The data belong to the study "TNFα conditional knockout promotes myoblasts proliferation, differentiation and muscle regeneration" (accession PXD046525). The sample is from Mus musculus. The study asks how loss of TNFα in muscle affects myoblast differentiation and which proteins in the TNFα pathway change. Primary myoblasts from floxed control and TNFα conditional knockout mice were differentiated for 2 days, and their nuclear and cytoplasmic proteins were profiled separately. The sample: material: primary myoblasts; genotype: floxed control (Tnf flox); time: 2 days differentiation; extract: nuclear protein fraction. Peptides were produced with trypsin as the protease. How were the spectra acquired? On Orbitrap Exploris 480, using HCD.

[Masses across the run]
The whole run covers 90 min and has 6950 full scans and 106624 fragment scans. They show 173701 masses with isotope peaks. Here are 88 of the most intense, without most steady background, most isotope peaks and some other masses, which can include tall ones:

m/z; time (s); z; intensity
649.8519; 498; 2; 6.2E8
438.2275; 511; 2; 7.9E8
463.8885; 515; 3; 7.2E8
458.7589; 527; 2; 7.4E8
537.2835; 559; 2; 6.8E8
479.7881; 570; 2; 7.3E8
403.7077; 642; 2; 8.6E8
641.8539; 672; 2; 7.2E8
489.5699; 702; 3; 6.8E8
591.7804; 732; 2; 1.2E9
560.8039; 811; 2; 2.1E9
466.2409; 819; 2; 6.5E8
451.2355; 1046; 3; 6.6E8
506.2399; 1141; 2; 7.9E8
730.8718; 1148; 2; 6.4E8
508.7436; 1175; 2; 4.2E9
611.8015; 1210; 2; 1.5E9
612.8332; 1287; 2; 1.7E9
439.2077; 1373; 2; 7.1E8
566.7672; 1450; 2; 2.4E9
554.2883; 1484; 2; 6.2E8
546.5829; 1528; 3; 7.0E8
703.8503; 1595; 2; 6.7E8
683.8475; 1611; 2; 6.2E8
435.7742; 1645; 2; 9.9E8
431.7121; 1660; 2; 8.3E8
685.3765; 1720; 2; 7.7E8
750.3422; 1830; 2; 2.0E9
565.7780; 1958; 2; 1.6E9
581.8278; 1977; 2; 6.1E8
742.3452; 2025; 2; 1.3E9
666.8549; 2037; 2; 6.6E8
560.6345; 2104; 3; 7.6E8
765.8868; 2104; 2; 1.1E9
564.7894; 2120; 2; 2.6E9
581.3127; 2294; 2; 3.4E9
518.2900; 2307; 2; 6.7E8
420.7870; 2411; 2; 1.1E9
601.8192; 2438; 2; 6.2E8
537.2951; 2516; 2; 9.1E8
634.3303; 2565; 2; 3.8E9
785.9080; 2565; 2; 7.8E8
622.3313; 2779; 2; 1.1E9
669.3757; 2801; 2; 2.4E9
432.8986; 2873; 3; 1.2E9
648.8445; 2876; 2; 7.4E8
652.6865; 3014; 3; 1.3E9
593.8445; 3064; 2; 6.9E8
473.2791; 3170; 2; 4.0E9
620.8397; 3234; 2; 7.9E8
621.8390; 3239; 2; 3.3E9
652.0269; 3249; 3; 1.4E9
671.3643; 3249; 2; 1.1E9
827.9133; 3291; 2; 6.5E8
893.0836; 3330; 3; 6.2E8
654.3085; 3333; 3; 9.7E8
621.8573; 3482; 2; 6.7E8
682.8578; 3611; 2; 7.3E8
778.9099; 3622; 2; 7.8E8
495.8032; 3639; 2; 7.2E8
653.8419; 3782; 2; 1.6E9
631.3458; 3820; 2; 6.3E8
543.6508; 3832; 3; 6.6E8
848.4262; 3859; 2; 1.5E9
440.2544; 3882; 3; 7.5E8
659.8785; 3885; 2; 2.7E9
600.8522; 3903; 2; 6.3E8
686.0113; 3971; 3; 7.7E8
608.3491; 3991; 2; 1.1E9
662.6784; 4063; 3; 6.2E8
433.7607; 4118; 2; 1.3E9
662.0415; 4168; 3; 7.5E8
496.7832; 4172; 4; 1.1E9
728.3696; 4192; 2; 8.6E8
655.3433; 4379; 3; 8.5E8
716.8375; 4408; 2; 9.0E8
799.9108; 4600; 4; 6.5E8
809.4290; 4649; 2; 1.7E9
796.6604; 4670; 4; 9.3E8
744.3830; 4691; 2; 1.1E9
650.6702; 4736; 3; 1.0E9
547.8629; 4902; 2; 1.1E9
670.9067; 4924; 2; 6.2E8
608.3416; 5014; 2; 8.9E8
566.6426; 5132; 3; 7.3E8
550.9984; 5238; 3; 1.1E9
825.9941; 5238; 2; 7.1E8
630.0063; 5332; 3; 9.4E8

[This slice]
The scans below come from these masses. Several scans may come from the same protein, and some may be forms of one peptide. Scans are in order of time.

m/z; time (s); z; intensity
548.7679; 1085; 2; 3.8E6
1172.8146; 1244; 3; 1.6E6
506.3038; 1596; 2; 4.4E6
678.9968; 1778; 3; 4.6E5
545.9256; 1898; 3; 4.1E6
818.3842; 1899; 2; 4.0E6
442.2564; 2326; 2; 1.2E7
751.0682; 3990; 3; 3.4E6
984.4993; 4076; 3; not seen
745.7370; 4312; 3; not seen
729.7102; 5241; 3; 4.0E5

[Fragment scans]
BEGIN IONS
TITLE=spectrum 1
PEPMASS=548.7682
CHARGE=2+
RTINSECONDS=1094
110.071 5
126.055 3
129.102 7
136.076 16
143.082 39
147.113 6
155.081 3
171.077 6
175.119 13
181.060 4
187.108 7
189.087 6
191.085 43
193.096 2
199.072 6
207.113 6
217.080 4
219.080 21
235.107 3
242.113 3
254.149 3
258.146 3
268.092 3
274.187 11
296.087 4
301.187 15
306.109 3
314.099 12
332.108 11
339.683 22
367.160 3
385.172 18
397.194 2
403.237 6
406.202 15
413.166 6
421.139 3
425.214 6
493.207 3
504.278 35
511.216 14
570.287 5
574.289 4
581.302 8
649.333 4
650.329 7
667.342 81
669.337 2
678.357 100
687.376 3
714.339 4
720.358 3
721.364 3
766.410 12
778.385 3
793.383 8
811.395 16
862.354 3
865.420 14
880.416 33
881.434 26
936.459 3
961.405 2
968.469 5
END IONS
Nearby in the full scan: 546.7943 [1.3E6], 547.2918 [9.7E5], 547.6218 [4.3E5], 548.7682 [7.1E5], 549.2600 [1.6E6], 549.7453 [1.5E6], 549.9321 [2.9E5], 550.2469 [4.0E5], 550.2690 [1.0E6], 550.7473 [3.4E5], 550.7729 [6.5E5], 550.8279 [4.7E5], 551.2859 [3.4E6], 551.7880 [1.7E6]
Candidate: DGIPGSPGDPGK
P(correct): 0.90
Source protein: Collagen alpha-3(VI) chain (Col6a3, E9PWQ3)
Annotation:
129.10	y_1-H2O
147.11	y_1
187.11	y_2-NH3
258.15	a_3
301.19	y_3
397.19	y_9-H2O++
406.20	y_9++
570.29	y_6
714.34	y_8
793.38	y_9-H2O
811.40	y_9

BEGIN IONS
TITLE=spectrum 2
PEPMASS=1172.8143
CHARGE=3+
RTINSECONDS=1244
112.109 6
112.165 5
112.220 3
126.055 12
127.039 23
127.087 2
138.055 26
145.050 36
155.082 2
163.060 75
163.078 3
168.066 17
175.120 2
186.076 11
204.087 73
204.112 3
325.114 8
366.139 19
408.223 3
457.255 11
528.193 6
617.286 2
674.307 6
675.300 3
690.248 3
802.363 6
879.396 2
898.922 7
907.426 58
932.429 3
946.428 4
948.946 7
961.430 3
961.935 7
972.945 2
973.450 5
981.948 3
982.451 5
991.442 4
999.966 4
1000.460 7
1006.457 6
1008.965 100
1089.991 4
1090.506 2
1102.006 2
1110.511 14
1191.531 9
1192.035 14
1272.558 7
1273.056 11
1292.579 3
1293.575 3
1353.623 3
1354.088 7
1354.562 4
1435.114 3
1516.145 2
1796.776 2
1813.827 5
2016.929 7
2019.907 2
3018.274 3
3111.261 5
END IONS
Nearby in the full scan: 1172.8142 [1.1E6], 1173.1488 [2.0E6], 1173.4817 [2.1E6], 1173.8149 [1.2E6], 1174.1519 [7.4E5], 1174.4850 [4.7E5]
Candidate: GPPGVN(HexNAc2Hex8)GTQGFQGC(cam)PGQR
P(correct): 0.90
Source protein: Collagen alpha-3(VI) chain (Col6a3, E9PWQ3)
Annotation:
127.09	a_2
138.06	ox HexNAc fragment
155.08	b_2
168.07	ox HexNAc-2H2O
175.12	y_1
186.08	ox HexNAc-H2O
204.09	ox HexNAc
366.14	ox HexHexNAc
408.22	b_5
457.26	y_4
528.19	ox Hex2HexNAc
617.29	y_5
674.31	y_6
802.36	y_7
907.43	Y0++
1006.46	y_9
1008.97	Y1++
1110.51	Y2++
1191.53	Y3++
1192.04	Y3++ 13C
1272.56	Y4++
1273.06	Y4++ 13C
1292.58	y_12
1293.58	y_12 13C
1813.83	Y0
2016.93	Y1

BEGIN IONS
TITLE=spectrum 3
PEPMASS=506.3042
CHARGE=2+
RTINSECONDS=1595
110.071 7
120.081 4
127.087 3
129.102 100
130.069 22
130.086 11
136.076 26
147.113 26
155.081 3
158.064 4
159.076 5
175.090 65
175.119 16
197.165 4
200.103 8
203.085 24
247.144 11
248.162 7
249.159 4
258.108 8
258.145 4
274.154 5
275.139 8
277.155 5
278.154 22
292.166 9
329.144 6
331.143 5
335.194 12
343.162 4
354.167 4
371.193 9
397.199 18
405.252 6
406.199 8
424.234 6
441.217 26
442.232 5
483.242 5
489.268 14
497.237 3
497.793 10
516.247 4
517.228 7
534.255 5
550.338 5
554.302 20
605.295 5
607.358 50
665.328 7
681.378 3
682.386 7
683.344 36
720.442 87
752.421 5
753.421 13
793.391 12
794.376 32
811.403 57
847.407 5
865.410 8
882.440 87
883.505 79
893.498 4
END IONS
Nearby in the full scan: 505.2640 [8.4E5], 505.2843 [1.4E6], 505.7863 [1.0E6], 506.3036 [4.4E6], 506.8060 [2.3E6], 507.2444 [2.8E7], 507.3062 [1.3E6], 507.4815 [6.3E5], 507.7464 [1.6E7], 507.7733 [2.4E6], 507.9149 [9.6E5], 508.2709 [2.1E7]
Candidate: KYIGYVIR
P(correct): 0.99
Source protein: Collagen alpha-3(VI) chain (Col6a3, E9PWQ3)
Annotation:
136.08	imm. Y
175.12	y_1
274.15	b_2-H2O
275.14	b_2-NH3
292.17	b_2
405.25	b_3
497.24	internal YIGY
497.79	prec-NH3++
550.34	y_4
607.36	y_5
720.44	y_6
883.51	y_7
Apparently also in the isolation window: MAQELYMK, 2+, precursor 507.24. Ions: y_1 147.11, b_2 203.09, y_2 278.15, b_3 331.14, y_3 441.22, y_4 554.30, y_5 683.34, y_6 811.40, y_7 882.44

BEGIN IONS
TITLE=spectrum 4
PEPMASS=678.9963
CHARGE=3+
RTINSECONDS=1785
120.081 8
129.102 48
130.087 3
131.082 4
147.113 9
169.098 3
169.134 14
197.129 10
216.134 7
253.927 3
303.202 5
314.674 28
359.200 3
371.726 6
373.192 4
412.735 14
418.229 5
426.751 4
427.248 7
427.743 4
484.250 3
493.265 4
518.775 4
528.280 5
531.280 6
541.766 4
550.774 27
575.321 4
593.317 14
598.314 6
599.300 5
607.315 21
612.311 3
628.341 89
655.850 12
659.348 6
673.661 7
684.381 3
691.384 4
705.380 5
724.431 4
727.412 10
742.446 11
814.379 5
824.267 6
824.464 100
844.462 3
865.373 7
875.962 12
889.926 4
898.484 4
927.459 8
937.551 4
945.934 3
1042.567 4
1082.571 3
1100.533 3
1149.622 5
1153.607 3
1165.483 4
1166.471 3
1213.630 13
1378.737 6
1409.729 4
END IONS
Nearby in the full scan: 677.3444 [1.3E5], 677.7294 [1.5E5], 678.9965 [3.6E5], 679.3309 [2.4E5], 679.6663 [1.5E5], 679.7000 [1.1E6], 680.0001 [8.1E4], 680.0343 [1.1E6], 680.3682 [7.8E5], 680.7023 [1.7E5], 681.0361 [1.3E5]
Candidate: KQC(cam)DWFQGDQPVKN(deam)GVK
P(correct): 0.90
Source protein: Collagen alpha-3(VI) chain (Col6a3, E9PWQ3)
Annotation:
120.08	b_2-H2O++
129.10	y_1-H2O
130.09	y_1-NH3
147.11	y_1
303.20	y_3
371.73	y_7++
418.23	y_4
427.25	y_8-NH3++
493.27	y_9++
659.35	y_12++
742.45	y_7
865.37	b_6
889.93	y_15++
1042.57	y_10
1153.61	y_11-NH3
1165.48	b_9

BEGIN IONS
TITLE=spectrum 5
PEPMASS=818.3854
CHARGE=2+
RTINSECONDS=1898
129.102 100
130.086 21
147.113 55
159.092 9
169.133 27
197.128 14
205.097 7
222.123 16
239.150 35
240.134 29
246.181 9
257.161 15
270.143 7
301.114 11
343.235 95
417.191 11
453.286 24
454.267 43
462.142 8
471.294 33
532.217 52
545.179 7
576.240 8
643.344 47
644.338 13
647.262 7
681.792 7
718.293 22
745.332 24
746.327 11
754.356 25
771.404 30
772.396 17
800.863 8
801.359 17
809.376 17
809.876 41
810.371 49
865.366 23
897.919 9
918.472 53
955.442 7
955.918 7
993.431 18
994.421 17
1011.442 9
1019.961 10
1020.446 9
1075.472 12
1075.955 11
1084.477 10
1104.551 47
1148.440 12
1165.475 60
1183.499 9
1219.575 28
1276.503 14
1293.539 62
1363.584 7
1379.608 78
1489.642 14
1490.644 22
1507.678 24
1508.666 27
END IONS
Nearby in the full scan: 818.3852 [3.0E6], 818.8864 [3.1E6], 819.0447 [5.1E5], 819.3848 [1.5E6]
Compared with scan 4, the neutral mass is about 399.21 Da lighter. Recurring here: that scan's b_6, b_9 and y_1. Moved by the same mass: scan 4's y_7 to 343.24 (y_3 here), y_10 to 643.34 (y_6 here).
Candidate: KQC(cam)DWFQGDQPVK
P(correct): 0.99
Source protein: Collagen alpha-3(VI) chain (Col6a3, E9PWQ3)
Annotation:
129.10	y_1-H2O
130.09	y_1-NH3
147.11	y_1
159.09	imm. W
169.13	internal PV-CO
197.13	internal PV
239.15	b_2-H2O
240.13	b_2-NH3
246.18	y_2
257.16	b_2
301.11	internal QGD
343.24	y_3
417.19	b_3
453.29	y_4-H2O
454.27	y_4-NH3
462.14	internal C(cam)DW
471.29	y_4
532.22	b_4
643.34	y_6
647.26	b_10++
681.79	y_11-NH3++
718.29	b_5
745.33	b_12++
771.40	y_7
809.38	prec-H2O++
809.88	prec-NH3++
810.37	prec-NH3++ 13C
865.37	b_6
918.47	y_8
993.43	b_7
1104.55	y_9
1148.44	b_9-NH3
1165.48	b_9
1219.58	y_10
1276.50	b_10-NH3
1293.54	b_10
1379.61	y_11
1489.64	b_12
1490.64	y_12-NH3
1507.68	y_12

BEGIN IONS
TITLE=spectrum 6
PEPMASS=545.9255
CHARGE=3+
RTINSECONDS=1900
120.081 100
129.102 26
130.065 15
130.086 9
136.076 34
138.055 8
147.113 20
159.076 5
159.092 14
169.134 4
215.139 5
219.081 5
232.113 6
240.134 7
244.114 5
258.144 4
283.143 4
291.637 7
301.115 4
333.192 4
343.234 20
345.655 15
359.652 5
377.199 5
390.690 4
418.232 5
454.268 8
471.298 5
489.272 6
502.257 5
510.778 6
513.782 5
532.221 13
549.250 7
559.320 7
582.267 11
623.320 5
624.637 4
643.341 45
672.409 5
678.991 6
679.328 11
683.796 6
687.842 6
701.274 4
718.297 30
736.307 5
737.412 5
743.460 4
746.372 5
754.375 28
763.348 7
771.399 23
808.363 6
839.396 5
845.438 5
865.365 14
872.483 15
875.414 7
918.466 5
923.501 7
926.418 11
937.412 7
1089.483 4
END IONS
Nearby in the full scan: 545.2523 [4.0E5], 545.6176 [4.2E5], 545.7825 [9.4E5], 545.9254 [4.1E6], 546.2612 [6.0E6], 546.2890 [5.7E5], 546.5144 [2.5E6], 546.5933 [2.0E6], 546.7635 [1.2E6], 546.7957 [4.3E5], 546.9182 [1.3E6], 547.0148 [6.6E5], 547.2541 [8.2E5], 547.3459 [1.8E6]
Same neutral mass as scan 5, at another charge and at about the same time. Recurring here: that scan's b_5, b_6, y_1, y_3, y_4, y_6, y_7 and y_8.
Candidate: KQC(cam)DWFQGDQPVK
P(correct): 0.99
Source protein: Collagen alpha-3(VI) chain (Col6a3, E9PWQ3)
Annotation:
120.08	b_2-H2O++
129.10	y_1-H2O
130.09	y_1-NH3
147.11	y_1
159.09	imm. W
240.13	b_2-NH3
301.12	internal QGD
343.23	y_3
359.65	b_5++
377.20	y_7-H2O++
454.27	y_4-NH3
471.30	y_4
532.22	b_4
643.34	y_6
701.27	b_5-NH3
718.30	b_5
754.38	y_7-NH3
771.40	y_7
865.37	b_6
918.47	y_8

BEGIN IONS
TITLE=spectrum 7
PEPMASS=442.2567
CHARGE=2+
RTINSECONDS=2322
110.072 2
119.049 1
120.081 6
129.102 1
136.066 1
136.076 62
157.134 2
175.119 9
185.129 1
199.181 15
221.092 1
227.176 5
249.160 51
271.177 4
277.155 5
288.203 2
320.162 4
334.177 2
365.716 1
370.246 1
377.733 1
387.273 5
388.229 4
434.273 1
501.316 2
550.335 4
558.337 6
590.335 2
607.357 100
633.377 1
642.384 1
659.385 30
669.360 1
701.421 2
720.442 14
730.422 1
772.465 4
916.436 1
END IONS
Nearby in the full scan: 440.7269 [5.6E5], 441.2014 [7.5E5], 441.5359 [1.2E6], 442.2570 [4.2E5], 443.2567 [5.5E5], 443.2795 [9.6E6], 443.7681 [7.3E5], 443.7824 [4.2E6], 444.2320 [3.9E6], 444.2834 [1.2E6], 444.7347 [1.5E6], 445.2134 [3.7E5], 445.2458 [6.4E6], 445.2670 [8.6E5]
Relative to scan 3, this peptide measures about 128.09 Da lighter. Shared peaks include scan 3's y_1, y_4, y_5 and y_6. Moved by the same mass: scan 3's b_3 to 277.16 (b_2 here).
Candidate: YIGYVIR
P(correct): 0.99
Source protein: Collagen alpha-3(VI) chain (Col6a3, E9PWQ3)
Annotation:
136.08	imm. Y
175.12	y_1
221.09	internal GY
249.16	a_2
271.18	y_2-NH3
277.16	b_2
288.20	y_2
320.16	internal GYV
334.18	b_3
370.25	y_3-NH3
387.27	y_3
550.34	y_4
590.34	y_5-NH3
607.36	y_5
720.44	y_6

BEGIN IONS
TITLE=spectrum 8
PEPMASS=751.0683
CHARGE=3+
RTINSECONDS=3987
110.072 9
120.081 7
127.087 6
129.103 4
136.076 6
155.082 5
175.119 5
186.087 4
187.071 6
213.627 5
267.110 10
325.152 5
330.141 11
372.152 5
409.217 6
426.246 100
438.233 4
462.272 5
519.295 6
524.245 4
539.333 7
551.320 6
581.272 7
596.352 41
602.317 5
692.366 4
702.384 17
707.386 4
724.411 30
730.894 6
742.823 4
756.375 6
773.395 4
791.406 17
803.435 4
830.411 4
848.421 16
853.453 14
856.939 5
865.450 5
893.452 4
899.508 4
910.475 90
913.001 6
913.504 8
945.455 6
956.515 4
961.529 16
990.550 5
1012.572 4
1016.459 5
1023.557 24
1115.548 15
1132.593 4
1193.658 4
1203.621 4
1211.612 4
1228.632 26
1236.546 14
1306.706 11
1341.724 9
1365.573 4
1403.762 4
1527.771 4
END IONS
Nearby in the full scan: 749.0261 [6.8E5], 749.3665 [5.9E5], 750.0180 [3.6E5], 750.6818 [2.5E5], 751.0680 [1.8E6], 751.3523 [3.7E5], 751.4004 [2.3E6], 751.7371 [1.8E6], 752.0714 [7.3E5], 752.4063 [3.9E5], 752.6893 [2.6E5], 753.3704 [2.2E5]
Candidate: GSQGPPGPIGPP(ox)GLIGEQGIPGPR
P(correct): 0.90
Source protein: Collagen alpha-3(VI) chain (Col6a3, E9PWQ3)
Annotation:
127.09	internal GP-CO
155.08	internal GP
175.12	y_1
186.09	internal QG
187.07	internal GE
213.63	y_4++
325.15	internal GPP(ox)G
330.14	b_4
372.15	internal GEQG
409.22	y_4-NH3
426.25	y_4
462.27	internal PPGPI
519.30	internal PPGPIG
524.25	b_6
539.33	y_5
551.32	internal PP(ox)GLIG
581.27	b_7
596.35	y_6
702.38	y_14++
707.39	y_7-NH3
724.41	y_7
730.89	y_15++
773.40	b_9-H2O
791.41	b_9
830.41	b_10-H2O
848.42	b_10
853.45	y_8
893.45	y_9-NH3
910.48	y_9
913.00	y_19++
913.50	y_19++ 13C
961.53	y_20++
1023.56	y_10
1115.55	b_13
1193.66	y_12
1211.61	b_14-NH3
1228.63	b_14
1306.71	y_13
1341.72	b_15
1403.76	y_14
1527.77	b_17

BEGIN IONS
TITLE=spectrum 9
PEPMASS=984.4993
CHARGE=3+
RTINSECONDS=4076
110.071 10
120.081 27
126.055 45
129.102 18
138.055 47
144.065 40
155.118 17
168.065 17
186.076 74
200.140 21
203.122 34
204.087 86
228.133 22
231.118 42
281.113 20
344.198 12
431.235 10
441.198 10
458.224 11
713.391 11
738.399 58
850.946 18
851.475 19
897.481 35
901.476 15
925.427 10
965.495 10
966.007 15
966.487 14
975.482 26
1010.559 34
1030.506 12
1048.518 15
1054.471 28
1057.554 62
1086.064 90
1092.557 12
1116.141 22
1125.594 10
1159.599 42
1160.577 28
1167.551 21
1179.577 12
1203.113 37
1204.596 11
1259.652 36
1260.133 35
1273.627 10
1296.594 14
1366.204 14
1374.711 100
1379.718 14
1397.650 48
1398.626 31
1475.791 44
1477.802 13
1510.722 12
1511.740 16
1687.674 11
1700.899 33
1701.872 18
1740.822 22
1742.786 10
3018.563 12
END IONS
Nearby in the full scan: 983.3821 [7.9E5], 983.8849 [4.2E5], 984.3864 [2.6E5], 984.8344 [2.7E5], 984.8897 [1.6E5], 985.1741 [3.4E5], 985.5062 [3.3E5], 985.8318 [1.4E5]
Candidate: VMLSFGPSGATPQPPGVDLPSPSRPEK and O-linked sugar of composition HexNAc1 (+203.079 Da), position not fixed by the fragments
P(correct): 0.90
Source protein: Collagen alpha-3(VI) chain (Col6a3, E9PWQ3)
Annotation:
120.08	imm. F
129.10	y_1-H2O
138.06	ox HexNAc fragment
144.07	ox HexNAc fragment
168.07	ox HexNAc-2H2O
186.08	ox HexNAc-H2O
203.12	a_2
204.09	ox HexNAc
231.12	b_2
344.20	b_3
431.24	b_4
713.39	y_6
738.40	y_14++
850.95	y_16++
897.48	y_8
901.48	y_17++
965.50	y_19++
1010.56	y_9
1030.51	b_11-H2O
1048.52	b_11
1057.55	y_21++
1086.06	y_22++
1125.59	y_10
1159.60	y_23++
1203.11	y_24++
1259.65	y_25++
1273.63	b_13
1374.71	Y0++
1475.79	y_14
1700.90	y_16

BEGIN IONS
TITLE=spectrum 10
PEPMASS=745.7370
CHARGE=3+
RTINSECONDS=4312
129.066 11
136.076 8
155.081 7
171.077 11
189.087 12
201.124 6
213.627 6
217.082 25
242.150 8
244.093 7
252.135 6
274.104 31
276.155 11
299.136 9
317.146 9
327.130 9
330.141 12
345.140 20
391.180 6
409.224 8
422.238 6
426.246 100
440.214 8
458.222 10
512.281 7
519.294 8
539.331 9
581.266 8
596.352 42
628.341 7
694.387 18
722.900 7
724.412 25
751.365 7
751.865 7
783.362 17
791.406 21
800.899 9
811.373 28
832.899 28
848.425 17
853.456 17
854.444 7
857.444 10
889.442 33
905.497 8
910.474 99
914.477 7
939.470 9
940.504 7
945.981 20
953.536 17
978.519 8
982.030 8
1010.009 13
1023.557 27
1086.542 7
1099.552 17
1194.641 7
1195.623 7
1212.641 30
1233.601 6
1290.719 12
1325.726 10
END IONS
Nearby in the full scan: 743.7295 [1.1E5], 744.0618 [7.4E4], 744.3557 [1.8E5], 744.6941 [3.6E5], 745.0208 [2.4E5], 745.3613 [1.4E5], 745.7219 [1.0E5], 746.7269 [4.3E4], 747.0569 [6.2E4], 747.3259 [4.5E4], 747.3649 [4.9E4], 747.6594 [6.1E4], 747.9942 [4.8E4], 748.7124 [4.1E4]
Relative to scan 8, the neutral mass is about 15.99 Da lighter. The peaks in common include that scan's y_4, y_4++, y_5, y_6, y_7, y_8, y_9 and y_10. Shifted by that mass, divided by the ion's charge: that scan's b_13 to 1099.55, b_14 to 1212.64, b_15 to 1325.73, y_13 to 1290.72, y_14++ to 694.39.
Candidate: GSQGPPGPIGPPGLIGEQGIPGPR
P(correct): 0.99
Source protein: Collagen alpha-3(VI) chain (Col6a3, E9PWQ3)
Annotation:
155.08	internal GP
213.63	y_4++
252.14	internal GPP
330.14	b_4
409.22	y_4-NH3
422.24	internal PGPIG
426.25	y_4
512.28	y_10++
519.29	internal PPGPIG
539.33	y_5
581.27	b_7
596.35	y_6
694.39	y_14++
722.90	y_15++
724.41	y_7
791.41	b_9
848.43	b_10
853.46	y_8
910.47	y_9
953.54	y_20++
982.03	y_21++
1023.56	y_10
1099.55	b_13
1194.64	b_14-H2O
1195.62	b_14-NH3
1212.64	b_14
1290.72	y_13
1325.73	b_15
Apparently also in the isolation window: TDGALLVNAM(ox)FFKPHWDEK, 3+, precursor 745.70. Ions: b_2 217.08, b_3 274.10, y_2 276.16, b_4 345.14, y_3 391.18, b_5 458.22, y_6 811.37, y_7 939.47, y_8 1086.54, y_9 1233.60

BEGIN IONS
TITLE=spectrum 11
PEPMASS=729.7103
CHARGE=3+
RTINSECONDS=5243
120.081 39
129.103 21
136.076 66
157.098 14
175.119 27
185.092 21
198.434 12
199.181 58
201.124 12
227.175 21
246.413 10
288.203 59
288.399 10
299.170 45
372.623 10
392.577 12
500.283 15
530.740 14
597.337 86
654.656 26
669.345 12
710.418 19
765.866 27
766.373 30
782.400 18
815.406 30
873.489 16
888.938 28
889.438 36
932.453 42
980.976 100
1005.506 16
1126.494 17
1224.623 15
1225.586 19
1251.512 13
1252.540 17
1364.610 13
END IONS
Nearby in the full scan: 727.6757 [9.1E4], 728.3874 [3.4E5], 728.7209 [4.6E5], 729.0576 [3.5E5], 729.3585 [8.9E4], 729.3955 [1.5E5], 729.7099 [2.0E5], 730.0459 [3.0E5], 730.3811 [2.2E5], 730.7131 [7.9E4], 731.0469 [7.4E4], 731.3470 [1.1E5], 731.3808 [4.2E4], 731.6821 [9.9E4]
Candidate: LLPSFVSSENAFYLPPDLR, carrying a sodium ion in place of a proton (+21.982 Da) at an undetermined site
P(correct): 0.90
Source protein: Collagen alpha-3(VI) chain (Col6a3, E9PWQ3)
Annotation:
120.08	imm. F
136.08	imm. Y
157.10	internal PS-CO
175.12	y_1
185.09	internal PS
199.18	a_2
227.18	b_2
288.20	y_2
299.17	y_5++
500.28	y_4
597.34	y_5
710.42	y_6
765.87	y_13++
766.37	y_13++ 13C
815.41	y_14++
873.49	y_7
888.94	y_15++
889.44	y_15++ 13C
932.45	y_16++
980.98	y_17++

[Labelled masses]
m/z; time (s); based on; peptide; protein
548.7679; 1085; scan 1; DGIPGSPGDPGK; Col6a3
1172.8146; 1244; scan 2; GPPGVN(HexNAc2Hex8)GTQGFQGC(cam)PGQR; Col6a3
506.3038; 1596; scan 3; KYIGYVIR; Col6a3
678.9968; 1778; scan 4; KQC(cam)DWFQGDQPVKN(deam)GVK; Col6a3
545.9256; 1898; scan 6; KQC(cam)DWFQGDQPVK; Col6a3
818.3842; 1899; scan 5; KQC(cam)DWFQGDQPVK; Col6a3
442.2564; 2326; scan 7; YIGYVIR; Col6a3
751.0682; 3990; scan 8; GSQGPPGPIGPP(ox)GLIGEQGIPGPR; Col6a3
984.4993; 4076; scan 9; VMLSFGPSGATPQPPGVDLPSPSRPEK and O-linked sugar of composition HexNAc1 (+203.079 Da), position not fixed by the fragments; Col6a3
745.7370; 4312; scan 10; GSQGPPGPIGPPGLIGEQGIPGPR; Col6a3
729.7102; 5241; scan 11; LLPSFVSSENAFYLPPDLR with a sodium ion in place of a proton (+21.982 Da) (unlocalised); Col6a3

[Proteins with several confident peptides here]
- Scans 1, 2, 3, 4, 5, 6, 7, 8, 9, 10 and 11: 9 peptides of Collagen alpha-3(VI) chain (Col6a3, E9PWQ3). These scans cover residues 1606-1632, 2071-2088, 2182-2193, 2225-2248, 2637-2644 and 2812-2847 of its 3284 residues.